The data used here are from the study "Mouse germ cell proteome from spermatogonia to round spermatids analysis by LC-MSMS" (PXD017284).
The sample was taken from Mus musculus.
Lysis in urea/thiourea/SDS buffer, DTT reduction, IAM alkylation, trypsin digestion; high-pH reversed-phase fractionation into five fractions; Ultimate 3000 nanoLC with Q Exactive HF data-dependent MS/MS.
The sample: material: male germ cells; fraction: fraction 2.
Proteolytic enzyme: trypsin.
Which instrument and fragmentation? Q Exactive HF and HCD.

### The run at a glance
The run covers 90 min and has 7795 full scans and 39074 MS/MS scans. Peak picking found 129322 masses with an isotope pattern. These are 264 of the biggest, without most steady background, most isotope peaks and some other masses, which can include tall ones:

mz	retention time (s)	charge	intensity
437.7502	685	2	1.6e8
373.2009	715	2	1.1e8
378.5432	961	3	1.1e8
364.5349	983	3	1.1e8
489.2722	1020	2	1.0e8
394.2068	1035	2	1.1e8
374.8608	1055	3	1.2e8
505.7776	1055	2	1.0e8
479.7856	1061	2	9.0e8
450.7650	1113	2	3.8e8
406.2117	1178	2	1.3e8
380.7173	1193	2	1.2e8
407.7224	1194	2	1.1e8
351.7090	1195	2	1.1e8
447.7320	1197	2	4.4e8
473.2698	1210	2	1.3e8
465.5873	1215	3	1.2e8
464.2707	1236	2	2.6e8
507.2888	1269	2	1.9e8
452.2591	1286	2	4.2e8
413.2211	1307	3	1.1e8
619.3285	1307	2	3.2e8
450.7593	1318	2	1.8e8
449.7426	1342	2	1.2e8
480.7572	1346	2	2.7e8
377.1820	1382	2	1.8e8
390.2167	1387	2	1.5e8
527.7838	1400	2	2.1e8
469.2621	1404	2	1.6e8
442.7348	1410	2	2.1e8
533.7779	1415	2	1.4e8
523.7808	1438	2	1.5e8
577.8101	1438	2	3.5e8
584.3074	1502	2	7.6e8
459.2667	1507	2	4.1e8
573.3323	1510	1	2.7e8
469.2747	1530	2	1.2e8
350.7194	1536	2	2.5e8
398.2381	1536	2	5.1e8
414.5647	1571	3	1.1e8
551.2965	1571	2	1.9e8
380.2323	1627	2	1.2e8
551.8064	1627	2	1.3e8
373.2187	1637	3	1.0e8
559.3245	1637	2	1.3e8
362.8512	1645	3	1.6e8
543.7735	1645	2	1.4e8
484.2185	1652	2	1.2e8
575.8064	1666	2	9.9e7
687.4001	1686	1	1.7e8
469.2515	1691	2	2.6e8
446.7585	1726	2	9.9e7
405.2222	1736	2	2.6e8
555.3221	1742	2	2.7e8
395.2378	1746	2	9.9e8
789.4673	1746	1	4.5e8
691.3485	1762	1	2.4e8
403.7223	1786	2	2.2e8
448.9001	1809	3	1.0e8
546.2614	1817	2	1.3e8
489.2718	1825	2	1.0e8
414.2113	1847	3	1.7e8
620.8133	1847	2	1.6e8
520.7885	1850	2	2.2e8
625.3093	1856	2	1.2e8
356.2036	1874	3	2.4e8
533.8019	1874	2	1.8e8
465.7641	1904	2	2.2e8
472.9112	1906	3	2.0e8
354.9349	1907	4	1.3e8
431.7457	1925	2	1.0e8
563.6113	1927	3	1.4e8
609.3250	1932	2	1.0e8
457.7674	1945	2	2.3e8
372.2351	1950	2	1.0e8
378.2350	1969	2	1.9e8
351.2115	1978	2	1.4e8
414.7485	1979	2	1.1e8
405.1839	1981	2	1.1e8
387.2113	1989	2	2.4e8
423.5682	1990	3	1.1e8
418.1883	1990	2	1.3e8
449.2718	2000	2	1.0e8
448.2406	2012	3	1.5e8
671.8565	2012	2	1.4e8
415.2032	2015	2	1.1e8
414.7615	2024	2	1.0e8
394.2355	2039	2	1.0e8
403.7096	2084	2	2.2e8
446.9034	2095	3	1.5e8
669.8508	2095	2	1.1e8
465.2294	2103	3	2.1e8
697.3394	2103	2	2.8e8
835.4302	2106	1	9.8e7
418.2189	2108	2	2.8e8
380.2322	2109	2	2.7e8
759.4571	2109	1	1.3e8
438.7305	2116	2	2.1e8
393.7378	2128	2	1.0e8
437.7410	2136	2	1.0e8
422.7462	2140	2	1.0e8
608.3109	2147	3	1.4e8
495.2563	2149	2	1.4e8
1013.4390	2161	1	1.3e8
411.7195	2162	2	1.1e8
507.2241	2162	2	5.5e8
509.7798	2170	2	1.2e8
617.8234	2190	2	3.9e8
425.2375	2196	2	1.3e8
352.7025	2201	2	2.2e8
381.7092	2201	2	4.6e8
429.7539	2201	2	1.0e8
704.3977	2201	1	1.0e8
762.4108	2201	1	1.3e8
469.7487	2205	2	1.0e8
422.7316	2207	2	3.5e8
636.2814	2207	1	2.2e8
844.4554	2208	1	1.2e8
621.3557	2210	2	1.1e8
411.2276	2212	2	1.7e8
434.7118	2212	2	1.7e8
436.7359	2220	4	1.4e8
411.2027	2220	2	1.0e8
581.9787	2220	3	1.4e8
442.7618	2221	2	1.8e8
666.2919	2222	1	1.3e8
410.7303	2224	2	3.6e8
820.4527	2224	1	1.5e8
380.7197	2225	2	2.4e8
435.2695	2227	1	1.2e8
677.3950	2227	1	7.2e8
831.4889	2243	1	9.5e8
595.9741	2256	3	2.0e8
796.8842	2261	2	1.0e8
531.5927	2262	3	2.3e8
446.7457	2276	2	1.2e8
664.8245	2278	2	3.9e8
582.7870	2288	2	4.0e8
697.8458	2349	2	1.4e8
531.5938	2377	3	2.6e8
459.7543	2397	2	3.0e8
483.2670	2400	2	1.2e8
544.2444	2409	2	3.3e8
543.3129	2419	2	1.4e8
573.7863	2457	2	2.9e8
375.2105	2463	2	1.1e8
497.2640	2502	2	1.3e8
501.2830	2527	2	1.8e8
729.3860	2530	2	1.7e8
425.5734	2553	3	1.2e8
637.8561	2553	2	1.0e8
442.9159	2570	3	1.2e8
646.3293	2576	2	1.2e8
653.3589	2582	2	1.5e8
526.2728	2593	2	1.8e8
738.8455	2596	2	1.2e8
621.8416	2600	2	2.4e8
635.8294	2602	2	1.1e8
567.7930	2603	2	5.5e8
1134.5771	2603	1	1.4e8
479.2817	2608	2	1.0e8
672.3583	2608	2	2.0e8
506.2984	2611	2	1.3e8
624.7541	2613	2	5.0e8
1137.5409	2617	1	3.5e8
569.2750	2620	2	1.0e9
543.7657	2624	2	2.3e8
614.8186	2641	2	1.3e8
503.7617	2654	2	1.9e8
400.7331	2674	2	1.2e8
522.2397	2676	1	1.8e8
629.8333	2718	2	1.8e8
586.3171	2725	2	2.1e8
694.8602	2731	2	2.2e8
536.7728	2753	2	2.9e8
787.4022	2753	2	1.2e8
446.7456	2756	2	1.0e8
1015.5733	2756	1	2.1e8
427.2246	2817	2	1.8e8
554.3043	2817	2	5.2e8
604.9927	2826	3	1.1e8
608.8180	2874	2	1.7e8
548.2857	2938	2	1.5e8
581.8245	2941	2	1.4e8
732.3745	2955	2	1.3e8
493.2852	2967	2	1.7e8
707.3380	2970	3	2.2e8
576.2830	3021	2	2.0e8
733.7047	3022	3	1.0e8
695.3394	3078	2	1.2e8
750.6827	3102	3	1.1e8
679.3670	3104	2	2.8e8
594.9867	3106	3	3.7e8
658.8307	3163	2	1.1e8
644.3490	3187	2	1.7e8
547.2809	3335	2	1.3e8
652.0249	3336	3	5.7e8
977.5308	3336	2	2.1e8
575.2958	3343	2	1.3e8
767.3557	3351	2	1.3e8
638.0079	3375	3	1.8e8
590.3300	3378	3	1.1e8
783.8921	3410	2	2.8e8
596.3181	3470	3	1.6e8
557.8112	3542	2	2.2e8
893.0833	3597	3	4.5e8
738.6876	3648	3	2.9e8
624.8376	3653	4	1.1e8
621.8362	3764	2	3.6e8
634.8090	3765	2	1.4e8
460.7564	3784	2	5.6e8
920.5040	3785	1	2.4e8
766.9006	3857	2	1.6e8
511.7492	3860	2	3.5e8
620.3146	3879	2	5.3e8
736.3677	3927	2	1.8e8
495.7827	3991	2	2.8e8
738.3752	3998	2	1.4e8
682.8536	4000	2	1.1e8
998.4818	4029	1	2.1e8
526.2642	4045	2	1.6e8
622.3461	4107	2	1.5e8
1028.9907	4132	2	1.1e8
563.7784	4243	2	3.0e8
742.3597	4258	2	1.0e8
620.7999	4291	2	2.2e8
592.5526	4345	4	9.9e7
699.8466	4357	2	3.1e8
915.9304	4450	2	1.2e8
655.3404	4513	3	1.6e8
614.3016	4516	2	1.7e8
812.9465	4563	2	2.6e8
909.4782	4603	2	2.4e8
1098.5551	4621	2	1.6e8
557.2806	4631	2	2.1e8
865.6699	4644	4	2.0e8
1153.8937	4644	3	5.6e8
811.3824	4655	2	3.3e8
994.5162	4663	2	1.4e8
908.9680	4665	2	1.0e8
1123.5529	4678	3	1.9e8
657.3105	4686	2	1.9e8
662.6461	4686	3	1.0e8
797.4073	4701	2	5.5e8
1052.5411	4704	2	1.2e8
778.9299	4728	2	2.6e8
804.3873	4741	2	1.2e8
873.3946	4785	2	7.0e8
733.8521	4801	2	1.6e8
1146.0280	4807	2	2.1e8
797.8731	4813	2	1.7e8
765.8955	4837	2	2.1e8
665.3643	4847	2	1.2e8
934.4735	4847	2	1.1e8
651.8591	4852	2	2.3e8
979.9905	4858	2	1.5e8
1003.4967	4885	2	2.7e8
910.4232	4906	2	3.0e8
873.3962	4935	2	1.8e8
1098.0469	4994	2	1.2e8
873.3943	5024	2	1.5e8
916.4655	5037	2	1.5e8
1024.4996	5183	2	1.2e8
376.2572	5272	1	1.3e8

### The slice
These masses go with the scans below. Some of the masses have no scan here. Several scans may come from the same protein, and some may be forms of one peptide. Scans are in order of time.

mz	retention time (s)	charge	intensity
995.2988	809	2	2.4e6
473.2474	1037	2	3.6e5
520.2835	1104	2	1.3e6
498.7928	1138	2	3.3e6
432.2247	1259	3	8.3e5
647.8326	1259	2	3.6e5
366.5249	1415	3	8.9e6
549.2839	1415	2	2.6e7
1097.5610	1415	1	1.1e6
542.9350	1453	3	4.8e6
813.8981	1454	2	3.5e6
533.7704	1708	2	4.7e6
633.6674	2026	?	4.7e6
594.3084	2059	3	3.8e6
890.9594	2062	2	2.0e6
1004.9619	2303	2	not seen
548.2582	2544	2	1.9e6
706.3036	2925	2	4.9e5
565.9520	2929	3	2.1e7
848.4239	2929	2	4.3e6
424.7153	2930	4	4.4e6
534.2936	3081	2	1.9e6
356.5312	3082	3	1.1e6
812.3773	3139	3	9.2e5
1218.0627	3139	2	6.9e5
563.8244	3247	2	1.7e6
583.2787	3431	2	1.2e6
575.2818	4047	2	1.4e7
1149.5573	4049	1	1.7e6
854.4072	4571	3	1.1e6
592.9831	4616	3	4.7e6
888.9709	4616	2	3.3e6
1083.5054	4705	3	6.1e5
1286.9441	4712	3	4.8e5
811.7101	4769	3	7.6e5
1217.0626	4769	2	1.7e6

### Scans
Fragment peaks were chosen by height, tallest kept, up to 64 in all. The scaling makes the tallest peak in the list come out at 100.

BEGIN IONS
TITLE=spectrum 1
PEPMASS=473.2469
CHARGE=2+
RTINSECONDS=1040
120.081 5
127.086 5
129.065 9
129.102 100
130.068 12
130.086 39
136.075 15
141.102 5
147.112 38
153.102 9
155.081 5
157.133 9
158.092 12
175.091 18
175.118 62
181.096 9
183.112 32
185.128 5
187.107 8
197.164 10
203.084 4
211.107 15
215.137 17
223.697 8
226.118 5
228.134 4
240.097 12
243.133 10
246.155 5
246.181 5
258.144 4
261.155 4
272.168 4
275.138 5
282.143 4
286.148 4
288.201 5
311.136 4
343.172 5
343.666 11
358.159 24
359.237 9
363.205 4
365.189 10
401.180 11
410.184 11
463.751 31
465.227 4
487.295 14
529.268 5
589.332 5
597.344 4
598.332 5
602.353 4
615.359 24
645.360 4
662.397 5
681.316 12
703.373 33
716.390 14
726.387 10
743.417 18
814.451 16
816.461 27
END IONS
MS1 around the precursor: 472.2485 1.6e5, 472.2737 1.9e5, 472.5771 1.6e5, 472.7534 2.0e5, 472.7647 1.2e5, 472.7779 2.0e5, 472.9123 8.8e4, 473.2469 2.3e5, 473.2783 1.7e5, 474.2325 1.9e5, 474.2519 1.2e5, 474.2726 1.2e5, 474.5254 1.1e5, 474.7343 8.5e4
Interpreted peaks: y1+ +R = 175.118, y2+ +L = 288.201, y3+ +A = 359.237, y4+ +Q = 487.295, y5+ +Q = 615.359, y6+ +Q = 743.417, y7+ +A = 814.451, b2+ +MA = 203.084, y1-NH3+ = 158.092, y5-NH3+ = 598.332, y6-NH3+ = 726.387, a2+ = 175.091
Interpretation: MAQQQALR
Match confidence: 0.99
Alternative assignments: -
From: Transcription elongation regulator 1 (Tcerg1, Q8CGF7)

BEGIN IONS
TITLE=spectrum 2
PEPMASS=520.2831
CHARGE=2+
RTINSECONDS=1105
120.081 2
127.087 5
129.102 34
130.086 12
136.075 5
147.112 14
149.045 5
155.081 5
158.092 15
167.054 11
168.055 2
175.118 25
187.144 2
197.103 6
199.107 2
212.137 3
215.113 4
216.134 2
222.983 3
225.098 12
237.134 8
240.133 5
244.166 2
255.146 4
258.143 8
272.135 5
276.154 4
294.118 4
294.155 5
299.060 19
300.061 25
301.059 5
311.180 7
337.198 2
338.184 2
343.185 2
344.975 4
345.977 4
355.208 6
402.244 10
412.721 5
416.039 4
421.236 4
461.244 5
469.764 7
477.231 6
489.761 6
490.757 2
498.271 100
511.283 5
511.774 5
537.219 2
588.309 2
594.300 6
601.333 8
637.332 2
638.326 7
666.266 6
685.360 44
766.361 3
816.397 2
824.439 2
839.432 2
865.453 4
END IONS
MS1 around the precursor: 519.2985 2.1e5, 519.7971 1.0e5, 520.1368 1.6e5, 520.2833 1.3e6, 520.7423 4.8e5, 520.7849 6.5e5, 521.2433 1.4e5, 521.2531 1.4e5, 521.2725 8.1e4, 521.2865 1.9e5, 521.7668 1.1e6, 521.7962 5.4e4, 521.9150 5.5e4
Interpreted peaks: y1+ +R = 175.118, y4+ +LGG = 402.244, y6+ +GE = 588.309, y7+ +P = 685.360, y7++ = 343.185, y8++ +R = 421.236, y9++ +P = 469.764, b2+ +TP = 199.107, b3+ +R = 355.208, b5++ +PG = 255.146, b6+ +E = 638.326, b9+ +LGG = 865.453, y1-NH3+ = 158.092, y2-NH3+ = 215.113, y3-NH3+ = 272.135, y8-NH3+ = 824.439, y8-NH3++ = 412.721, y9-NH3++ = 461.244, b3-H2O+ = 337.198, b3-NH3+ = 338.184, parent-H2O++ = 511.283, parent-NH3++ = 511.774, internal RPG = 311.180
Interpretation: TPRPGELGGR
Match confidence: 0.99
Alternative assignments: -
From: Peptide-N(4)-(N-acetyl-beta-glucosaminyl)asparagine amidase (Ngly1, Q9JI78)

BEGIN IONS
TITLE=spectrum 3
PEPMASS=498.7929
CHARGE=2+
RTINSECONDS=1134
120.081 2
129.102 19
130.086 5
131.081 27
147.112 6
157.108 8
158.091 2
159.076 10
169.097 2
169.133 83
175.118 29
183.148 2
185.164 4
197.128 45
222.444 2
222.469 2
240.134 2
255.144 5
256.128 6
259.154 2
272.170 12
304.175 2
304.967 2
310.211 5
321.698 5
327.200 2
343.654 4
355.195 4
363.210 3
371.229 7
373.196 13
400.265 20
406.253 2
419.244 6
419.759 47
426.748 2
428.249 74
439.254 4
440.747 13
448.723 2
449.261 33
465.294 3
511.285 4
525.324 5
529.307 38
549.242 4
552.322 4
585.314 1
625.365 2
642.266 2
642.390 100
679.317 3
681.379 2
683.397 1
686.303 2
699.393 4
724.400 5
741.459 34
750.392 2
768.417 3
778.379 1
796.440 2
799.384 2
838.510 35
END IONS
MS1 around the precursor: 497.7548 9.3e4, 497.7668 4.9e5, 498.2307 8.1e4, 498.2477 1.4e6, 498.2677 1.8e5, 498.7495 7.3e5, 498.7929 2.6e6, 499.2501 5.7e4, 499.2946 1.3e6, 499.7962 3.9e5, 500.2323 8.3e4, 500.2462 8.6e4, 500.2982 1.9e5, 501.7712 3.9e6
Interpreted peaks: y1+ +R = 175.118, y2+ +P = 272.170, y3+ +K = 400.265, y4+ +E = 529.307, y5+ +I = 642.390, y5++ = 321.698, y6+ +V = 741.459, y6++ = 371.229, y7+ +P = 838.510, y7++ = 419.759, b2+ +SA = 159.076, b3+ +P = 256.128, b4+ +V = 355.195, b7++ +IEK = 363.210, y1-H2O+ = 157.108, y1-NH3+ = 158.091, y2-NH3+ = 255.144, y5-NH3+ = 625.365, a2+ = 131.081, a4+ = 327.200, internal AP = 169.097, internal PV-CO = 169.133, internal PV = 197.128, internal PVI = 310.211, internal PVIE = 439.254
Interpretation: SAPVIEKPR
Match confidence: 0.99
Alternative assignments: -
From: WAS/WASL-interacting protein family member 2 (Wipf2, Q6PEV3)

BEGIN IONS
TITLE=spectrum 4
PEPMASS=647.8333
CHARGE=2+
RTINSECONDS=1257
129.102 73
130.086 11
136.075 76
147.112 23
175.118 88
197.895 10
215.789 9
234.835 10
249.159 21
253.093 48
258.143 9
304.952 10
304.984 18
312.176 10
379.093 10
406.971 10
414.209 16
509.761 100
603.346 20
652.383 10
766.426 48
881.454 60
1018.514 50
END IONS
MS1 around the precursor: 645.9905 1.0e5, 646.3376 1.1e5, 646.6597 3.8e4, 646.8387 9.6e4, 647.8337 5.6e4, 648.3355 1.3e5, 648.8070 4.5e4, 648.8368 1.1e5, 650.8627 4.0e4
Interpreted peaks: y1+ +R = 175.118, y2+ +H = 312.176, y5+ +QIV = 652.383, y6+ +N = 766.426, y7+ +D = 881.454, y8+ +H = 1018.514, y8++ = 509.761, b3+ +YLH = 414.209, a2+ = 249.159, internal HD = 253.093, imm Y = 136.075
Interpretation: YLHDNQIVHR
Match confidence: 0.99
Alternative assignments: -
From: Mitogen-activated protein kinase kinase kinase 5 (Map3k5, O35099)

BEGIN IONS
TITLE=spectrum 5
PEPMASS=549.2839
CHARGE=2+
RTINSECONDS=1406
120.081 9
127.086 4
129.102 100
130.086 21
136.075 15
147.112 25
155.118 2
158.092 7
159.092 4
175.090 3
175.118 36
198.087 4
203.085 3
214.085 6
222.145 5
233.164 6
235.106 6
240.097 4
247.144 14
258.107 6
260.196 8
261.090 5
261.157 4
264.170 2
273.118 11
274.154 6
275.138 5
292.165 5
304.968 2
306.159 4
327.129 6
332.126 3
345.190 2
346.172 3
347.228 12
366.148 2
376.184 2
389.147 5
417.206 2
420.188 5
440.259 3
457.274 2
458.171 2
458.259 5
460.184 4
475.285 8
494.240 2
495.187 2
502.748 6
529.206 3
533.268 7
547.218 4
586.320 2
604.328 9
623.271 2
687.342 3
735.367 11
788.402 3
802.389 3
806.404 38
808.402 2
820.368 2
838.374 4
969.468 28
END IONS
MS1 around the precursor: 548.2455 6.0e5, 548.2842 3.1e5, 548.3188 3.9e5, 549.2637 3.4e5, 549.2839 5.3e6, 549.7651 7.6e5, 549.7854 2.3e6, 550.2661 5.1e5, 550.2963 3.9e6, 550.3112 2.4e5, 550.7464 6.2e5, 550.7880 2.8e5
Interpreted peaks: y1+ +K = 147.112, y2+ +I = 260.196, y3+ +S = 347.228, y4+ +Q = 475.285, y5+ +E = 604.328, y6+ +M = 735.367, y7+ +A = 806.404, y8+ +Y = 969.468, b2+ +KY = 292.165, b4+ +AM = 494.240, b7+ +EQS = 838.374, y1-H2O+ = 129.102, y1-NH3+ = 130.086, y4-H2O+ = 457.274, y4-NH3+ = 458.259, y5-H2O+ = 586.320, y7-H2O+ = 788.402, b2-H2O+ = 274.154, b2-NH3+ = 275.138, b3-H2O+ = 345.190, b3-NH3+ = 346.172, b7-H2O+ = 820.368, a2+ = 264.170, internal AM-CO = 175.090, internal AM = 203.085, internal YA = 235.106, internal EQ-H2O = 240.097, internal EQ = 258.107, internal ME = 261.090, internal AME = 332.126, internal YAM = 366.148, internal MEQ = 389.147, internal AMEQ = 460.184, internal YAME = 495.187, imm Y = 136.075
Interpretation: KYAMEQSIK
Match confidence: 0.99
Alternative assignments: -
From: Poly(U)-binding-splicing factor PUF60 (Puf60, Q3UEB3)

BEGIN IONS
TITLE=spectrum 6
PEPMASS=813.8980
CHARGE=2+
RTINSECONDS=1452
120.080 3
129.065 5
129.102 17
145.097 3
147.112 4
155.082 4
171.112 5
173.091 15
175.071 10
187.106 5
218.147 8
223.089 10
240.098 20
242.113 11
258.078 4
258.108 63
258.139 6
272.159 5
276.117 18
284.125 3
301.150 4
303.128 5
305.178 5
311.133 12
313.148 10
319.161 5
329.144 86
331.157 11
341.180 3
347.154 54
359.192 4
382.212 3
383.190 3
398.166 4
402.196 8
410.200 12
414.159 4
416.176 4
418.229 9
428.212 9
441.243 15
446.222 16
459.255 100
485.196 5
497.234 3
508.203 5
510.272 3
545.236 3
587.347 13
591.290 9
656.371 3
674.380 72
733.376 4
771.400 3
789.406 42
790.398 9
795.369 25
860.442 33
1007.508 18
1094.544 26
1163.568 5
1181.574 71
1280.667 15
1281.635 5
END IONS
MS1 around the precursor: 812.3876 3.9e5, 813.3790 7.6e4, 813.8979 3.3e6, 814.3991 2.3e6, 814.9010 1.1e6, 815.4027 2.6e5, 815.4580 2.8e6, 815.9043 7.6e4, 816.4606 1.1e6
Interpreted peaks: y1+ +K = 147.112, y2+ +A = 218.147, y3+ +S = 305.178, y5+ +PG = 459.255, y6+ +K = 587.347, y7+ +S = 674.380, y8+ +N[Deamidated] = 789.406, y9+ +A = 860.442, y10+ +F = 1007.508, y11+ +S = 1094.544, y12+ +S = 1181.574, y12++ = 591.290, b2+ +SS = 175.071, b3+ +T = 276.117, b4+ +A = 347.154, b5+ +V = 446.222, y1-H2O+ = 129.102, y5-H2O+ = 441.243, y7-H2O+ = 656.371, y8-H2O+ = 771.400, y12-H2O+ = 1163.568, b3-H2O+ = 258.108, b4-H2O+ = 329.144, b5-H2O+ = 428.212, a4+ = 319.161, a5+ = 418.229, internal TA-CO = 145.097, internal PG = 155.082, internal AV = 171.112, internal TA = 173.091, internal VS = 187.106, internal PGS = 242.113, internal TAV = 272.159, internal PGSA = 313.148, internal N[Deamidated]SK = 331.157, internal STAV = 359.192, internal AN[Deamidated]SK = 402.196, imm F = 120.080
Interpretation: SSTAVSSFAN[Deamidated]SKPGSAK
Match confidence: 0.99
Alternative assignments: -
From: Cullin-4B (Cul4b, A2A432)

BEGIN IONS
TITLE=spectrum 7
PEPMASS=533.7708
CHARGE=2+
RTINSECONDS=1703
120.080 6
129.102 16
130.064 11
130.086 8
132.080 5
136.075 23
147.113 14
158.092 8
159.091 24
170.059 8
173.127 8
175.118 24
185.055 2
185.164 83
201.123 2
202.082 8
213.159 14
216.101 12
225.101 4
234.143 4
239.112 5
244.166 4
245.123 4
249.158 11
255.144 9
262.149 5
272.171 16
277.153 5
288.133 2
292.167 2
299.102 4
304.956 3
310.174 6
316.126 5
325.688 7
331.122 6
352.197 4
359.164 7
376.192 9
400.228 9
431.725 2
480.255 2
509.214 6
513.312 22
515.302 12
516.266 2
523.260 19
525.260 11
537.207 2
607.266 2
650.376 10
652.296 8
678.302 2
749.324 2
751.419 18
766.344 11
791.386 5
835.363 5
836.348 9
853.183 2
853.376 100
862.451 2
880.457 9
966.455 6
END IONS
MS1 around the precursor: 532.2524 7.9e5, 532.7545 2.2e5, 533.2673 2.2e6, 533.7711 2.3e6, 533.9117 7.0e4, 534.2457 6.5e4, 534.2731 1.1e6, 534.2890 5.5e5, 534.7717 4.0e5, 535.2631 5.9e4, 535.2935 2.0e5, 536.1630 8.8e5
Interpreted peaks: y1+ +R = 175.118, y2+ +P = 272.171, y3+ +Q = 400.228, y4+ +L = 513.312, y5+ +H = 650.376, y5++ = 325.688, y6+ +T = 751.419, y7+ +E = 880.457, b2+ +WE = 316.126, y1-NH3+ = 158.092, y2-NH3+ = 255.144, y7-H2O+ = 862.451, y7-H2O++ = 431.725, a2+ = 288.133, parent-NH3++ = 525.260, internal THL = 352.197, internal THLQ = 480.255, imm W = 159.091
Interpretation: WETHLQPR
Match confidence: 0.99
Alternative assignments: -
From: Glycerophosphocholine phosphodiesterase GPCPD1 (Gpcpd1, Q8C0L9)

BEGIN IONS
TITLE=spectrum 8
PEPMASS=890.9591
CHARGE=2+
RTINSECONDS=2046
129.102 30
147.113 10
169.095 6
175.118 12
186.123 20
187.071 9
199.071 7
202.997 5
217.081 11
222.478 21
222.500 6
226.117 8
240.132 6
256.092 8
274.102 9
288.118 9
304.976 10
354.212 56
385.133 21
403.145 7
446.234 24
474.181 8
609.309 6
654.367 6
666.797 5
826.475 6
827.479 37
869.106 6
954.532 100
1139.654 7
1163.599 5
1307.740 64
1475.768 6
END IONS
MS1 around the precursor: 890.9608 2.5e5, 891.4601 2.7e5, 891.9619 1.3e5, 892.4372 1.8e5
Interpreted peaks: y1+ +R = 175.118, y4+ +PSS = 446.234, y9+ = 954.532, y11+ +GK = 1139.654, y13+ +PA = 1307.740, y13++ = 654.367, b2+ +DA = 187.071, b3+ +S = 274.102, b4+ +E = 403.145, b5+ +A = 474.181, b3-H2O+ = 256.092, b4-H2O+ = 385.133, internal AP = 169.095, internal GK = 186.123, internal SE-H2O = 199.071, internal SE = 217.081, internal PAG = 226.117, internal APA = 240.132, internal ASE = 288.118, internal PAGK = 354.212
Interpretation: DASEAPAGKPALQVPSSR
Match confidence: 0.90
Alternative assignments: -
From: WAS/WASL-interacting protein family member 2 (Wipf2, Q6PEV3)

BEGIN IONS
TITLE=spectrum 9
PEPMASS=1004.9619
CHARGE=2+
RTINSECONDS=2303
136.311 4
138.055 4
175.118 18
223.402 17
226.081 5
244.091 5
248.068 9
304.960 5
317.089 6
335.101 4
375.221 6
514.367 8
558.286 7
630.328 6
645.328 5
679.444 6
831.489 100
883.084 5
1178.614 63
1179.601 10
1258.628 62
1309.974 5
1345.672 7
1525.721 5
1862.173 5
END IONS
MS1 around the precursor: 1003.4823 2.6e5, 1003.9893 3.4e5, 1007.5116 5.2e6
Interpreted peaks: y1+ +R = 175.118, y6+ = 645.328, y13+ = 1258.628, y14+ +S = 1345.672, b2+ +SC[Carbamidomethyl] = 248.068, b3+ +S = 335.101, b3-H2O+ = 317.089
Interpretation: SC[Carbamidomethyl]SIDTSPGTSSLASPASQR
Match confidence: 0.90
Alternative assignments: -
From: LIM domain kinase 1 (Limk1, P53668)

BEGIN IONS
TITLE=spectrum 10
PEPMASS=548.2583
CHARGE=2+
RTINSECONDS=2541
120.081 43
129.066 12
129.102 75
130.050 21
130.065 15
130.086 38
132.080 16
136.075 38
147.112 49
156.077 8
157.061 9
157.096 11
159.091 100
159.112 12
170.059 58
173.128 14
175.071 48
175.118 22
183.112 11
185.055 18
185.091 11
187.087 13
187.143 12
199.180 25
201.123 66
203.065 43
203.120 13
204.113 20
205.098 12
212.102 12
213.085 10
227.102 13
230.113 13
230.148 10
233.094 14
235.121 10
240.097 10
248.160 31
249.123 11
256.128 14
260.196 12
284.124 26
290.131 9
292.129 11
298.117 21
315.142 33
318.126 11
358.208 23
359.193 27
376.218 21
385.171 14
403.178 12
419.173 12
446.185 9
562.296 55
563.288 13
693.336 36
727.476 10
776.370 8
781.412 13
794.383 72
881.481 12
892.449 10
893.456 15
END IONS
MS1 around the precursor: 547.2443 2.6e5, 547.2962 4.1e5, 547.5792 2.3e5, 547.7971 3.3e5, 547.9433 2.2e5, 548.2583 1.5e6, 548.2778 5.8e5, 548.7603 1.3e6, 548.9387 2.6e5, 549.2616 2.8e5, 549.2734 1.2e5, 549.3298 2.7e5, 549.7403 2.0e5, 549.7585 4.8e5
Interpreted peaks: y1+ +K = 147.112, y2+ +T = 248.160, y3+ +Q = 376.218, y4+ +W = 562.296, y5+ +M = 693.336, y6+ +T = 794.383, y7+ +V = 893.456, b2+ +DS = 203.065, b4+ +VT = 403.178, y1-H2O+ = 129.102, y1-NH3+ = 130.086, y2-H2O+ = 230.148, y3-H2O+ = 358.208, y3-NH3+ = 359.193, y6-H2O+ = 776.370, b2-H2O+ = 185.055, b3-H2O+ = 284.124, b4-H2O+ = 385.171, a2+ = 175.071, internal VT-CO = 173.128, internal VT-H2O = 183.112, internal VT = 201.123, internal TM-CO = 205.098, internal QT-H2O = 212.102, internal QT = 230.113, internal TM = 233.094, internal MW-CO = 290.131, internal WQ = 315.142, internal MW = 318.126, internal TMW = 419.173, internal MWQ = 446.185, imm W = 159.091
Interpretation: DSVTMWQTK
Match confidence: 0.99
Alternative assignments: -
From: U3 small nucleolar RNA-associated protein 6 homolog (Utp6, Q8VCY6)

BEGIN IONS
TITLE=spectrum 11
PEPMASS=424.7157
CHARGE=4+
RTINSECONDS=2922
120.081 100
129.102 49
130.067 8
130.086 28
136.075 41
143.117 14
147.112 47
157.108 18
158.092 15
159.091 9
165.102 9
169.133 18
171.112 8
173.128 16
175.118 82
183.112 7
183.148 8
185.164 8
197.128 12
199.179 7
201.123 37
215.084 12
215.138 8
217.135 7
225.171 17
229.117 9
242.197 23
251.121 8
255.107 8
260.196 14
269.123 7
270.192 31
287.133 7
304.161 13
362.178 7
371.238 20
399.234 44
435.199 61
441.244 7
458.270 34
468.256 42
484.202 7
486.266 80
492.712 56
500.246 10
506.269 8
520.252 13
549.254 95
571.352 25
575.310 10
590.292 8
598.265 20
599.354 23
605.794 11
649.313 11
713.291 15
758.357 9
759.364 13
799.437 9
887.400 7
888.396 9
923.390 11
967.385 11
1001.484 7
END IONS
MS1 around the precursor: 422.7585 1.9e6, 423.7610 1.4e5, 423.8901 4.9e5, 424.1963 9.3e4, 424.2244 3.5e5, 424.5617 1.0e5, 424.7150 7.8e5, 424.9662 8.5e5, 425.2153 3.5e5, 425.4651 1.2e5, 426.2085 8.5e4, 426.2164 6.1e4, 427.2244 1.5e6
Interpreted peaks: y1+ +R = 175.118, y2+ +E = 304.161, y3+ +M = 435.199, y4+ +Y = 598.265, y5+ +D = 713.291, y7++ +DR = 492.712, y8++ +I = 549.254, y9++ +L = 605.794, y10++ +S = 649.313, b2+ +RI = 270.192, b3+ +E = 399.234, b4+ +S = 486.266, b5+ +L = 599.354, y1-H2O+ = 157.108, y1-NH3+ = 158.092, y2-NH3+ = 287.133, y7-NH3+ = 967.385, y7-NH3++ = 484.202, b4-H2O+ = 468.256, a2+ = 242.197, a3+ = 371.238, a4+ = 458.270, a5+ = 571.352, internal SL-CO = 173.128, internal SL-H2O = 183.112, internal SL = 201.123, internal ID = 229.117, internal IDRD = 500.246, imm Y = 136.075
Interpretation: RIESLIDRDYMER
Match confidence: 0.99
Alternative assignments: -
From: Cullin-4B (Cul4b, A2A432) (or a close relative)

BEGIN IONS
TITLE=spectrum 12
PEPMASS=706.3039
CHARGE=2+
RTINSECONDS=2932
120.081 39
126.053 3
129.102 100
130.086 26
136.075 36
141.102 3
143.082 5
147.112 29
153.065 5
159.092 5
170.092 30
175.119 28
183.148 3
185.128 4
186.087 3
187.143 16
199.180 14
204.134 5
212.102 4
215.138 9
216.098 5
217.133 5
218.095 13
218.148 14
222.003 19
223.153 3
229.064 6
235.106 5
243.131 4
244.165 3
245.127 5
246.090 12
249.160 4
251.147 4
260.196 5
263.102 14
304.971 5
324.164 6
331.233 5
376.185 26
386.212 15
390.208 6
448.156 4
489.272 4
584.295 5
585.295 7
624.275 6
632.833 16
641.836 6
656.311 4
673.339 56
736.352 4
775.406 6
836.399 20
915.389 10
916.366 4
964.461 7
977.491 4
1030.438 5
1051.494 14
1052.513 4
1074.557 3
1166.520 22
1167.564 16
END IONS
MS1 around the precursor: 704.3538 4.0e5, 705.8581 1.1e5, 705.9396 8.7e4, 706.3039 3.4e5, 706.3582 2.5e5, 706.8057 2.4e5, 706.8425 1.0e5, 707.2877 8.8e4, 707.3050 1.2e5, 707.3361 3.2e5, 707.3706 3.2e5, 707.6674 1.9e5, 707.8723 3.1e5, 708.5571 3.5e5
Interpreted peaks: y1+ +R = 175.119, y3+ +SQ = 390.208, y5+ +PW = 673.339, y6+ +Y = 836.399, y7+ +Q = 964.461, y8+ +S = 1051.494, y9+ +D = 1166.520, b2+ +NM = 246.090, y5-NH3+ = 656.311, b2-NH3+ = 229.064, a2+ = 218.095, imm Y = 136.075, imm W = 159.092
Interpretation: NMDSQYPWSQR
Match confidence: 0.99
Alternative assignments: -
From: LIM domain kinase 1 (Limk1, P53668)

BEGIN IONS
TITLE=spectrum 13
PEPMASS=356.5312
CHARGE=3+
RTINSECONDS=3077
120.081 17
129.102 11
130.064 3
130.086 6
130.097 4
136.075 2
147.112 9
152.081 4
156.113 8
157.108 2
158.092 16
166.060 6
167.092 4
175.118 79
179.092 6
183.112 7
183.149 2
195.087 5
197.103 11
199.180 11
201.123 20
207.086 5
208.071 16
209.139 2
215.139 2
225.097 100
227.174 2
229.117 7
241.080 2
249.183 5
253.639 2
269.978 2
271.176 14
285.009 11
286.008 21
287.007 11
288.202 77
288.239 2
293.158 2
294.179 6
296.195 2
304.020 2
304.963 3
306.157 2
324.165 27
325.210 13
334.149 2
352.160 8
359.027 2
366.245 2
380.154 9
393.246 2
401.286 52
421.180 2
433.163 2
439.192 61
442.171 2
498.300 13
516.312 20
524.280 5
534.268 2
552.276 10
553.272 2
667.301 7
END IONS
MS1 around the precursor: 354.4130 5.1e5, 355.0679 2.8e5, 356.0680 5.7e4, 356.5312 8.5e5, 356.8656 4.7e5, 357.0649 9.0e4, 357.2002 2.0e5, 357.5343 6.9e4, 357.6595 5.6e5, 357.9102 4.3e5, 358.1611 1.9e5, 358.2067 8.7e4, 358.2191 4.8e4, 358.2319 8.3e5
Interpreted peaks: y1+ +R = 175.118, y2+ +L = 288.202, y3+ +L = 401.286, y4+ +D = 516.312, b2+ +SH = 225.097, b3+ +V = 324.165, b4+ +D = 439.192, b5+ +L = 552.276, b6+ +D = 667.301, y1-H2O+ = 157.108, y1-NH3+ = 158.092, y2-NH3+ = 271.176, y4-H2O+ = 498.300, b2-H2O+ = 207.086, b3-H2O+ = 306.157, b4-H2O+ = 421.180, b5-H2O+ = 534.268, a2+ = 197.103, a5+ = 524.280, internal LL-CO = 199.180, internal DL-CO = 201.123, internal LL = 227.174, internal DL = 229.117, internal HVD = 352.160
Interpretation: SHVDLDLLR
Match confidence: 0.99
Alternative assignments: -
From: ATP-dependent RNA helicase TDRD9 (Tdrd9, Q14BI7)

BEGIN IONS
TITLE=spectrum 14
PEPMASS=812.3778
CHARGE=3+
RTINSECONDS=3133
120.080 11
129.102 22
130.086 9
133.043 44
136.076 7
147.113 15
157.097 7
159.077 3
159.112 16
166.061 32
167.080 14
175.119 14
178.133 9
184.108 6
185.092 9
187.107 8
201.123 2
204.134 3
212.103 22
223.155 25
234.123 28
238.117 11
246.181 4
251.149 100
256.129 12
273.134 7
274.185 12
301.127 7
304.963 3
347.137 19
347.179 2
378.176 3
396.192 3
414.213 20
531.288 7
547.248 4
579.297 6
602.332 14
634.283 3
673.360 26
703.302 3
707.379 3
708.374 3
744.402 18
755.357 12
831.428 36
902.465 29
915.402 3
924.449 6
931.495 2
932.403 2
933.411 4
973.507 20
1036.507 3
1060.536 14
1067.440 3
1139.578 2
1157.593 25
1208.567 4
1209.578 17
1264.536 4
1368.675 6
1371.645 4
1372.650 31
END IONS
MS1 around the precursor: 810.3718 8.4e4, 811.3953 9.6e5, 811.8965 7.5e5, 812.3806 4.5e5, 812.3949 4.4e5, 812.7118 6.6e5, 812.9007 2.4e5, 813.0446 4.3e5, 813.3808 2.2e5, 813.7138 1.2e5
Interpreted peaks: y1+ +R = 175.119, y2+ +V = 274.185, y4+ +QE = 531.288, y5+ +A = 602.332, y6+ +A = 673.360, y7+ +A = 744.402, y8+ +S = 831.428, y9+ +A = 902.465, y10+ +A = 973.507, y11+ +S = 1060.536, y12+ +P = 1157.593, y12++ = 579.297, y14+ +PN = 1368.675, b2+ +SV = 187.107, b3+ +C[Carbamidomethyl] = 347.137, b11+ = 1067.440, y12-H2O+ = 1139.578, a2+ = 159.112, internal PGT-H2O = 238.117, internal PGT = 256.129, internal PGTSGF = 547.248, imm F = 120.080, imm C(cam) = 133.043
Interpretation: SVC[Carbamidomethyl]PGTSGFSSPNPSAASAAAQEVR
Match confidence: 0.99
Alternative assignments: -
From: Cullin-4B (Cul4b, A2A432)

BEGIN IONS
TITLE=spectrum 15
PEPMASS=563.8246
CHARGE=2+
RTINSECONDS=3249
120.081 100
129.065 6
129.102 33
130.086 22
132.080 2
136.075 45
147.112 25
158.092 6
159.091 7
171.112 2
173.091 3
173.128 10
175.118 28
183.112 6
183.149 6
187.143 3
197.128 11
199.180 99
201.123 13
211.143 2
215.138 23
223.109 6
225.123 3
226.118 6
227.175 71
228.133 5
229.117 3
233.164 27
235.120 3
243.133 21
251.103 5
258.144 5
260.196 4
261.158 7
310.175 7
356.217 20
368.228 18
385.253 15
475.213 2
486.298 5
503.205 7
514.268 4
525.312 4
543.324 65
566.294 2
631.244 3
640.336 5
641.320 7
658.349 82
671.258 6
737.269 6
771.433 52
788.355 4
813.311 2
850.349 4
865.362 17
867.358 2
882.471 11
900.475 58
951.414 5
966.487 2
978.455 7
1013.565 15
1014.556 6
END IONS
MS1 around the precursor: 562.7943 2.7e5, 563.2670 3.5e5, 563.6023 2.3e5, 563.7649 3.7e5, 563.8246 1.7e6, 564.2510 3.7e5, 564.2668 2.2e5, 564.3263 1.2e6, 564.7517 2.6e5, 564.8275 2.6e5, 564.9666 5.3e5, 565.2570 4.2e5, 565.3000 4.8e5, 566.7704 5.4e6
Interpreted peaks: y1+ +R = 175.118, y3+ +PI = 385.253, y4+ +T = 486.298, y5+ +G = 543.324, y6+ +N[Deamidated] = 658.349, y7+ +I = 771.433, y8+ +E = 900.475, y9+ +L = 1013.565, b2+ +IL = 227.175, b3+ +E = 356.217, y1-NH3+ = 158.092, y3-NH3+ = 368.228, y5-H2O+ = 525.312, y6-H2O+ = 640.336, y6-NH3+ = 641.320, y8-H2O+ = 882.471, a2+ = 199.180, internal PI-CO = 183.149, internal IN[Deamidated]-CO = 201.123, internal PI = 211.143, internal LE-CO = 215.138, internal LE-H2O = 225.123, internal IN[Deamidated] = 229.117, internal LE = 243.133
Interpretation: ILEIN[Deamidated]GTPIR
Match confidence: 0.99
Alternative assignments: -
From: LIM domain kinase 1 (Limk1, P53668)

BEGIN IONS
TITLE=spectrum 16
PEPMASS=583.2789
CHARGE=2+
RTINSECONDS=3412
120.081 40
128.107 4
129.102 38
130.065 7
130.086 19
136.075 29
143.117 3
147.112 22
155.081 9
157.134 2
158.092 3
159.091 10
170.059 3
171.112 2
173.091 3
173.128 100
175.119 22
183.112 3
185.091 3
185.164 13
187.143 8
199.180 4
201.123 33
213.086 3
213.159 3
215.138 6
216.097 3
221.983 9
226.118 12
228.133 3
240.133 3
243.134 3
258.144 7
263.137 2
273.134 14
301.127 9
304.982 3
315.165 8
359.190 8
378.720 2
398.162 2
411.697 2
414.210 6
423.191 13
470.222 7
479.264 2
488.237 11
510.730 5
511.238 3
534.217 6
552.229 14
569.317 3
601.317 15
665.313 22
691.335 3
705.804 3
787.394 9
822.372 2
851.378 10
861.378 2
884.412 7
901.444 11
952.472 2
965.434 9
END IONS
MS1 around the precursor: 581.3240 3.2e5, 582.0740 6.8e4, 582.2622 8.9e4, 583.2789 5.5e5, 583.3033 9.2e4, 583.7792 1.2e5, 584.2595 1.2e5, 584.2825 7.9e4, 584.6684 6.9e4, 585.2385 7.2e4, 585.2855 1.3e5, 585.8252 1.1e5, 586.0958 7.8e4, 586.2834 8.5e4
Interpreted peaks: y1+ +K = 147.112, y3+ +M[Oxidation]E = 423.191, y4+ +E = 552.229, y5+ +L = 665.313, y7+ +NW = 965.434, b2+ +SL = 201.123, b3+ +N = 315.165, y1-H2O+ = 129.102, y1-NH3+ = 130.086, y2-H2O+ = 258.144, y3-CH4SO+ = 359.190, y4-H2O+ = 534.217, y5-CH4SO+ = 601.317, y6-CH4SO+ = 787.394, y7-CH4SO+ = 901.444, b2-H2O+ = 183.112, a2+ = 173.128, internal LE-CO = 215.138, internal LN = 228.133, internal LE = 243.134, internal NW-CO = 273.134, internal NW = 301.127, internal LNW = 414.210, imm W = 159.091
Interpretation: SLNWLEM[Oxidation]EK
Match confidence: 0.99
Alternative assignments: -
From: Proteasome assembly chaperone 2 (Psmg2, Q9EST4)

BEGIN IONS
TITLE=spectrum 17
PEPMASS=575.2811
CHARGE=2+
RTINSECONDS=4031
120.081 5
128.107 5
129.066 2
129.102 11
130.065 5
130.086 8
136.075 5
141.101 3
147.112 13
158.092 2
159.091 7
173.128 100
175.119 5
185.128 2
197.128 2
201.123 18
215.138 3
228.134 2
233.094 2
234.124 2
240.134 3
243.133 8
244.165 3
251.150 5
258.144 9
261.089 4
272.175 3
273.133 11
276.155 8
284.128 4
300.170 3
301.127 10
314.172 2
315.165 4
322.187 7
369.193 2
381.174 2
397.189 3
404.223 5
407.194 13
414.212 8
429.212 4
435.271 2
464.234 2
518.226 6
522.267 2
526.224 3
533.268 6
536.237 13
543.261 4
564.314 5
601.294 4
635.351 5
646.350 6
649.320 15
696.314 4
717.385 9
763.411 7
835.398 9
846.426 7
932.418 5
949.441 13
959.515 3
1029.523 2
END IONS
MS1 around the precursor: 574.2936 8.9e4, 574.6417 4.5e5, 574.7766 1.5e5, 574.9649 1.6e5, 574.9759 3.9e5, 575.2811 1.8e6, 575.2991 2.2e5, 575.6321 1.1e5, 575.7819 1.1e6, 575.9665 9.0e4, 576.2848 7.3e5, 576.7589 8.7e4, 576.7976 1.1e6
Relative to scan 16, the neutral mass is about 16.00 Da lighter. Recurring here: scan 16's b2+, b3+ and y1+. Moved by the same mass: that scan's y3+ to 407.194, y4+ to 536.237, y5+ to 649.320, y7+ to 949.441.
Interpreted peaks: y1+ +K = 147.112, y2+ +E = 276.155, y3+ +M = 407.194, y4+ +E = 536.237, y5+ +L = 649.320, y6+ +W = 835.398, y7+ +N = 949.441, b2+ +SL = 201.123, b3+ +N = 315.165, y1-H2O+ = 129.102, y1-NH3+ = 130.086, y2-H2O+ = 258.144, y4-H2O+ = 518.226, y7-NH3+ = 932.418, a2+ = 173.128, internal LE-CO = 215.138, internal LN = 228.134, internal EM-CO = 233.094, internal LE = 243.133, internal EM = 261.089, internal WL-CO = 272.175, internal NW-CO = 273.133, internal WL = 300.170, internal NW = 301.127, internal LNW = 414.212, internal WLE = 429.212, imm W = 159.091
Interpretation: SLNWLEMEK
Match confidence: 0.99
Alternative assignments: -
From: Proteasome assembly chaperone 2 (Psmg2, Q9EST4)

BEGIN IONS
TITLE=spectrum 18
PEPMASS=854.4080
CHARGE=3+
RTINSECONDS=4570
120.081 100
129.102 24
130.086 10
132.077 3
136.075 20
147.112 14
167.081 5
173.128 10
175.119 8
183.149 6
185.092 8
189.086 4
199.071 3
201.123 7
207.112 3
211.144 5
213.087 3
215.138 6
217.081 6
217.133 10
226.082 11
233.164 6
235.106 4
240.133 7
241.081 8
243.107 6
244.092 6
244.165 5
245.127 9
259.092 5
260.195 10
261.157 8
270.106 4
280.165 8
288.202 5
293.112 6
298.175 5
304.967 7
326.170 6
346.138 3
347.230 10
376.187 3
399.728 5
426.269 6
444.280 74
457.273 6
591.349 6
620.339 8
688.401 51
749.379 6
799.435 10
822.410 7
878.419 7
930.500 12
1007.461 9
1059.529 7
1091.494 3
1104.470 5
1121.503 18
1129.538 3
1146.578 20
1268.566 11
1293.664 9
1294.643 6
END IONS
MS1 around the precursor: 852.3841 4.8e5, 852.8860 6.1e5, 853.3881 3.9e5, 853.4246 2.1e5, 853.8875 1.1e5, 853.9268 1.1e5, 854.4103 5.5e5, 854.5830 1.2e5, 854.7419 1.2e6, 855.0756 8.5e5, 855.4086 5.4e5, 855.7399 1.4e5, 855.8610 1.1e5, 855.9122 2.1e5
Interpreted peaks: y1+ +K = 147.112, y2+ +L = 260.195, y3+ +S = 347.230, y4+ +P = 444.280, y5+ +F = 591.349, y6+ +P = 688.401, y8+ +NQ = 930.500, y9+ +E = 1059.529, y10+ +S = 1146.578, y11+ +F = 1293.664, b4+ = 457.273, b5+ +Y = 620.339, b6+ +E = 749.379, b7+ +E = 878.419, b8+ +E = 1007.461, b9+ +N = 1121.503, b10+ +F = 1268.566, y1-H2O+ = 129.102, y1-NH3+ = 130.086, y4-H2O+ = 426.269, y7-NH3+ = 799.435, y7-H2O++ = 399.728, y10-NH3+ = 1129.538, b2-NH3+ = 240.133, b2-H2O++ = 120.081, b9-NH3+ = 1104.470, internal PS-H2O = 167.081, internal SL-CO = 173.128, internal PS = 185.092, internal SE-CO = 189.086, internal SE-H2O = 199.071, internal SL = 201.123, internal FS-CO = 207.112, internal SE = 217.081, internal PF-CO = 217.133, internal EN-H2O = 226.082, internal FS = 235.106, internal EE-H2O = 241.081, internal NQ = 243.107, internal EN = 244.092, internal PF = 245.127, internal EE = 259.092, internal PSL-H2O = 280.165, internal YE = 293.112, internal PSL = 298.175, imm Y = 136.075
Interpretation: KQSLYEEENFFSENQPFPSLK
Match confidence: 0.99
Alternative assignments: -
From: Glycerophosphocholine phosphodiesterase GPCPD1 (Gpcpd1, Q8C0L9)

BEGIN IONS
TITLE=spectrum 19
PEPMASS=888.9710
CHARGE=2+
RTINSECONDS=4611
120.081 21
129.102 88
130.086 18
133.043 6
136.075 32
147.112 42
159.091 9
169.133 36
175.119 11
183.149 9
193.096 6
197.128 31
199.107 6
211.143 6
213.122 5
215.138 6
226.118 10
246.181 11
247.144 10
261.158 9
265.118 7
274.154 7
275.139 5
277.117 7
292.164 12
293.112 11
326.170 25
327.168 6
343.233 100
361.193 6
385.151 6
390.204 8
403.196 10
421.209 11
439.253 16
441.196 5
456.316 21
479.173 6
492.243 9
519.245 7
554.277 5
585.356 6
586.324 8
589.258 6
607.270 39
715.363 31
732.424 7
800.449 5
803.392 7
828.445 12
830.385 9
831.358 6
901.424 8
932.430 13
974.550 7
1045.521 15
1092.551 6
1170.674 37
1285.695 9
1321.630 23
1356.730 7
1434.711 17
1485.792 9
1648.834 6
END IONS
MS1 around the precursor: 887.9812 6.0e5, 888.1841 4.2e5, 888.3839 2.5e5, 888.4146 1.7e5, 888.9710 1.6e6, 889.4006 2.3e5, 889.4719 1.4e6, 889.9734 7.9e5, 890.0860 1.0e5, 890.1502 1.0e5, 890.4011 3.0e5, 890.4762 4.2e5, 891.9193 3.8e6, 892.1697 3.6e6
Interpreted peaks: y1+ +K = 147.112, y2+ +V = 246.181, y3+ +P = 343.233, y4+ +I = 456.316, y5+ +E = 585.356, y6+ +F = 732.424, y8+ +EL = 974.550, y10+ +PV = 1170.674, y11+ +D = 1285.695, y12+ +A = 1356.730, y13+ +E = 1485.792, y14+ +Y = 1648.834, b2+ +KY = 292.164, b3+ +E = 421.209, b4+ +A = 492.243, b5+ +D = 607.270, b7+ +PV = 803.392, b8+ +E = 932.430, b9+ +L = 1045.521, b11+ +FE = 1321.630, b12+ +I = 1434.711, y1-H2O+ = 129.102, y1-NH3+ = 130.086, b2-H2O+ = 274.154, b2-NH3+ = 275.139, b3-H2O+ = 403.196, b5-H2O+ = 589.258, internal PV-CO = 169.133, internal IP-CO = 183.149, internal PV = 197.128, internal IP = 211.143, internal LF = 261.158, internal YE-CO = 265.118, internal FE = 277.117, internal YE = 293.112, internal PVE = 326.170, internal PVEL = 439.253, internal DPVE = 441.196, internal YEAD = 479.173, internal ELFE = 519.245, internal PVELF = 586.324, internal PVELFE = 715.363, imm F = 120.081, imm Y = 136.075
Interpretation: KYEADPVELFEIPVK
Match confidence: 0.99
Alternative assignments: -
From: Glycerophosphocholine phosphodiesterase GPCPD1 (Gpcpd1, Q8C0L9)

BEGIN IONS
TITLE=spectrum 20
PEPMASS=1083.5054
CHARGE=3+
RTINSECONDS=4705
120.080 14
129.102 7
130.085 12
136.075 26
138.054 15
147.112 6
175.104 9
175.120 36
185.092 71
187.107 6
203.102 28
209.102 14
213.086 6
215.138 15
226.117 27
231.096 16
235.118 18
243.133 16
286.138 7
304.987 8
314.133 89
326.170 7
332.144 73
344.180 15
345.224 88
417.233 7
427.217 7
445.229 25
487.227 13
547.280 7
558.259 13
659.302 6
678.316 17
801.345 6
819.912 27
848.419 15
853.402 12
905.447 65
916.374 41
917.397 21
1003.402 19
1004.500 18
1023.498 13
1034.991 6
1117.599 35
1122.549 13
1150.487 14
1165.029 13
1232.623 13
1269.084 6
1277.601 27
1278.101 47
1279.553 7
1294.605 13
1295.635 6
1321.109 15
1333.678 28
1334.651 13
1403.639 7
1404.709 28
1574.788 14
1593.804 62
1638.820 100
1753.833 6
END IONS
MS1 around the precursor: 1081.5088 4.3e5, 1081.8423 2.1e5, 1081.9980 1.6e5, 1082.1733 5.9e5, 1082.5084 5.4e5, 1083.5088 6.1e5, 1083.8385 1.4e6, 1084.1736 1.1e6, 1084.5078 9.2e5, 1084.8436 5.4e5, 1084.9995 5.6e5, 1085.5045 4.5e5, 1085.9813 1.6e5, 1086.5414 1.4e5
Interpreted peaks: y1+ +R = 175.120, y3+ +GL = 345.224, y5+ +SD = 547.280, y6+ +M = 678.316, y8+ +GL = 848.419, y9+ +G = 905.447, y11+ +LV = 1117.599, y12+ +D = 1232.623, y13+ +T = 1333.678, y14+ +A = 1404.709, y16+ +PH = 1638.820, y16++ = 819.912, y17+ +D = 1753.833, y22++ = 1165.029, y24++ +PQ = 1277.601, y25++ +S = 1321.109, b2+ +TT = 203.102, b3+ +E = 332.144, b4+ +L = 445.229, y24-NH3++ = 1269.084, b2-H2O+ = 185.092, b3-H2O+ = 314.133, b4-H2O+ = 427.217, a2+ = 175.104, a4+ = 417.233, internal HA = 209.102, internal DP = 213.086, internal EL-CO = 215.138, internal PQ = 226.117, internal TE = 231.096, internal PH = 235.118, internal EL = 243.133, internal DGL = 286.138, internal TEL-H2O = 326.170, internal TEL = 344.180, internal PQFN = 487.227, imm F = 120.080, imm Y = 136.075, y24++ M+1 = 1278.101
Interpretation: TTELYSPQFNAQDDPHATDLVGGLMSDGLR
Match confidence: 0.99
Alternative assignments: -
From: High affinity cAMP-specific and IBMX-insensitive 3',5'-cyclic phosphodiesterase 8A (Pde8a, O88502)

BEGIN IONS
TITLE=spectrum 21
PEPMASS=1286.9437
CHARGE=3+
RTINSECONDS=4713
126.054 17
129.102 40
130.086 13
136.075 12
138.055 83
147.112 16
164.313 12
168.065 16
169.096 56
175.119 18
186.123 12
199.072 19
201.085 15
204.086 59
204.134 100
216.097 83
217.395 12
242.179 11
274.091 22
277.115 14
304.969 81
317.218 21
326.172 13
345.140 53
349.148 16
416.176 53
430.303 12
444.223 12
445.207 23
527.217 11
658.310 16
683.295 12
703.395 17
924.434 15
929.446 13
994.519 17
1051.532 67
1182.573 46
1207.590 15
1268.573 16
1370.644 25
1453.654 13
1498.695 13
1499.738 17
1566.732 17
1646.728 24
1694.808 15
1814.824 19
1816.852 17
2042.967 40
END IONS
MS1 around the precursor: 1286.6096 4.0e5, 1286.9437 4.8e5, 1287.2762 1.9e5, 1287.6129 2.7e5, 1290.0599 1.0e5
Interpreted peaks: y1+ +K = 147.112, y2+ +G = 204.134, y3+ +I = 317.218, y4+ +L = 430.303, y7+ +SGE = 703.395, y9+ +YQ = 994.519, y10+ +G = 1051.532, y11+ +M = 1182.573, y13+ +ST = 1370.644, b2+ +SQ = 216.097, b3+ +E = 345.140, b4+ +A = 416.176, b6+ +IE = 658.310, b13+ = 1453.654, b15+ +IQ = 1694.808, b16++ +Y = 929.446, b18+ +AN = 2042.967, y1-H2O+ = 129.102, y1-NH3+ = 130.086, y2-H2O+ = 186.123, b2-NH3+ = 199.072, internal PA = 169.096, internal EA = 201.085, internal FE = 277.115, internal YAN = 349.148, internal PAFE = 445.207, imm Y = 136.075
Interpretation: SQEAIEITSEDHIIQYANPAFESTMGYQSGELIGK selected as M+2
Match confidence: 0.99
Alternative assignments: -
From: High affinity cAMP-specific and IBMX-insensitive 3',5'-cyclic phosphodiesterase 8A (Pde8a, O88502)

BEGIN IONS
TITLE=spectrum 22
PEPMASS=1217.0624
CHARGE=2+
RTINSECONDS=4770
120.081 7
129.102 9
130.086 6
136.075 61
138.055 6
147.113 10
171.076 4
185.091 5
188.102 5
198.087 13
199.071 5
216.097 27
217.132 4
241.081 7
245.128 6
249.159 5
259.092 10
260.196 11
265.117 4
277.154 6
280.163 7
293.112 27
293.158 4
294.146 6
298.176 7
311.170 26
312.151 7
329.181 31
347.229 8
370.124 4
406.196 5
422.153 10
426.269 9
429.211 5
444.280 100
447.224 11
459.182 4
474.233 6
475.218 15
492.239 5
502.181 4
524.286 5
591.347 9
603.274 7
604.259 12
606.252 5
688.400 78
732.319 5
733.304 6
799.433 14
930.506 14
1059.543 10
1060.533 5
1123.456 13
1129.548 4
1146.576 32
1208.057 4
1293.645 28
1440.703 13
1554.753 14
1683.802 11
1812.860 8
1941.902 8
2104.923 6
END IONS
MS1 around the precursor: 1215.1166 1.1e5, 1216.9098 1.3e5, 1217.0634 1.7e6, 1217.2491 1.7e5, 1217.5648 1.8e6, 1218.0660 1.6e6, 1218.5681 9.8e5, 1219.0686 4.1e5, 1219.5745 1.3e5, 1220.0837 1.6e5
Compared with scan 18, the neutral mass is about 128.09 Da lighter. Shared peaks include that scan's y3+, y4+, y5+, y6+, y8+, y9+, y10+ and y11+. Moved by the same mass: scan 18's b4+ to 329.181 (b3+ here), b5+ to 492.239 (b4+ here).
Interpreted peaks: y1+ +K = 147.113, y2+ +L = 260.196, y3+ +S = 347.229, y4+ +P = 444.280, y5+ +F = 591.347, y6+ +P = 688.400, y8+ +NQ = 930.506, y9+ +E = 1059.543, y10+ +S = 1146.576, y11+ +F = 1293.645, y12+ +F = 1440.703, y13+ +N = 1554.753, y14+ +E = 1683.802, y17+ +YEE = 2104.923, b2+ +QS = 216.097, b3+ +L = 329.181, b4+ +Y = 492.239, y1-H2O+ = 129.102, y1-NH3+ = 130.086, y4-H2O+ = 426.269, y7-NH3+ = 799.433, y10-NH3+ = 1129.548, b2-H2O+ = 198.087, b2-NH3+ = 199.071, b3-H2O+ = 311.170, b3-NH3+ = 312.151, b4-H2O+ = 474.233, b4-NH3+ = 475.218, b5-H2O+ = 603.274, b5-NH3+ = 604.259, b6-H2O+ = 732.319, b6-NH3+ = 733.304, b9-NH3+ = 1123.456, a2+ = 188.102, parent-H2O++ = 1208.057, internal PS = 185.091, internal PF-CO = 217.132, internal EE-H2O = 241.081, internal PF = 245.128, internal LY-CO = 249.159, internal EE = 259.092, internal YE-CO = 265.117, internal LY = 277.154, internal PSL-H2O = 280.163, internal YE = 293.112, internal PSL = 298.176, internal LYE = 406.196, internal YEE = 422.153, internal PFPS = 429.211, internal SENQ = 459.182, imm F = 120.081, imm Y = 136.075
Interpretation: QSLYEEENFFSENQPFPSLK
Match confidence: 0.99
Alternative assignments: -
From: Glycerophosphocholine phosphodiesterase GPCPD1 (Gpcpd1, Q8C0L9)

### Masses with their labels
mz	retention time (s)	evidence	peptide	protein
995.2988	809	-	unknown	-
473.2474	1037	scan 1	MAQQQALR	Tcerg1
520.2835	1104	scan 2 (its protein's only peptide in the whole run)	TPRPGELGGR	Ngly1 (rests on one peptide)
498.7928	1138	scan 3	SAPVIEKPR	Wipf2
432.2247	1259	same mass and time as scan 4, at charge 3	YLHDNQIVHR	Map3k5
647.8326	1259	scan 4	YLHDNQIVHR	Map3k5
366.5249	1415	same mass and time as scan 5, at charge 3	KYAMEQSIK	Puf60
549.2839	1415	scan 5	KYAMEQSIK	Puf60
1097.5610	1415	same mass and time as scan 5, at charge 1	KYAMEQSIK	Puf60
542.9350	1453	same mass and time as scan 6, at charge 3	SSTAVSSFAN[Deamidated]SKPGSAK	Cul4b
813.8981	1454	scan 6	SSTAVSSFAN[Deamidated]SKPGSAK	Cul4b
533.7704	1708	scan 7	WETHLQPR	Gpcpd1
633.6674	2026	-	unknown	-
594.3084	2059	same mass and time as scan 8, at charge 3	DASEAPAGKPALQVPSSR	Wipf2
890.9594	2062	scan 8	DASEAPAGKPALQVPSSR	Wipf2
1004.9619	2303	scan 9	SC[Carbamidomethyl]SIDTSPGTSSLASPASQR	Limk1
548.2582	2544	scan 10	DSVTMWQTK	Utp6
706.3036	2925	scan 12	NMDSQYPWSQR	Limk1
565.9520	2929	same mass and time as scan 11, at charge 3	RIESLIDRDYMER	Cul4b (or a close relative)
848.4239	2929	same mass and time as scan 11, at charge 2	RIESLIDRDYMER	Cul4b (or a close relative)
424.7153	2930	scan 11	RIESLIDRDYMER	Cul4b (or a close relative)
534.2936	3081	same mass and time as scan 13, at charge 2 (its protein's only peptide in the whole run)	SHVDLDLLR	Tdrd9 (rests on one peptide)
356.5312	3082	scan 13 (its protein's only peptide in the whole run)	SHVDLDLLR	Tdrd9 (rests on one peptide)
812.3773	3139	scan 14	SVC[Carbamidomethyl]PGTSGFSSPNPSAASAAAQEVR	Cul4b
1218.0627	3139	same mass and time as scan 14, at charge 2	SVC[Carbamidomethyl]PGTSGFSSPNPSAASAAAQEVR	Cul4b
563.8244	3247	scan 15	ILEIN[Deamidated]GTPIR	Limk1
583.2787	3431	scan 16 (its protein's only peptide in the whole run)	SLNWLEM[Oxidation]EK	Psmg2 (rests on one peptide)
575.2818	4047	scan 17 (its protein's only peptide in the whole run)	SLNWLEMEK	Psmg2 (rests on one peptide)
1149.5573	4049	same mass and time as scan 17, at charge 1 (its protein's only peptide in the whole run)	SLNWLEMEK	Psmg2 (rests on one peptide)
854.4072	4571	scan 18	KQSLYEEENFFSENQPFPSLK	Gpcpd1
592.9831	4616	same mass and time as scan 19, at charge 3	KYEADPVELFEIPVK	Gpcpd1
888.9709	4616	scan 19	KYEADPVELFEIPVK	Gpcpd1
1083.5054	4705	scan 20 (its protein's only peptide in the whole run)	TTELYSPQFNAQDDPHATDLVGGLMSDGLR	Pde8a (rests on one peptide)
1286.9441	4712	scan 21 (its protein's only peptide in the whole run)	SQEAIEITSEDHIIQYANPAFESTMGYQSGELIGK selected as M+2	Pde8a (rests on one peptide)
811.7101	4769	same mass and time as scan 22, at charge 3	QSLYEEENFFSENQPFPSLK	Gpcpd1
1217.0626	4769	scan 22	QSLYEEENFFSENQPFPSLK	Gpcpd1

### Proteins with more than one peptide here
- Scans 3 and 8: 2 peptides of WAS/WASL-interacting protein family member 2 (Wipf2, Q6PEV3). These scans cover residues 60-68 and 102-119 of its 440 residues.
- Scans 6, 11 and 14: 3 peptides of Cullin-4B (Cul4b, A2A432). These scans cover residues 72-96, 236-252 and 946-958 of its 970 residues. 1 of the peptides could also come from a close relative.
- Scans 7, 18, 19 and 22: 4 peptides of Glycerophosphocholine phosphodiesterase GPCPD1 (Gpcpd1, Q8C0L9). These scans cover residues 90-97, 387-401 and 425-445 of its 675 residues.
- Scans 9, 12 and 15: 3 peptides of LIM domain kinase 1 (Limk1, P53668). These scans cover residues 223-232, 296-315 and 427-437 of its 647 residues.
- Scans 20 and 21: 2 peptides of High affinity cAMP-specific and IBMX-insensitive 3',5'-cyclic phosphodiesterase 8A (Pde8a, O88502). These scans cover residues 220-254 and 420-449 of its 823 residues.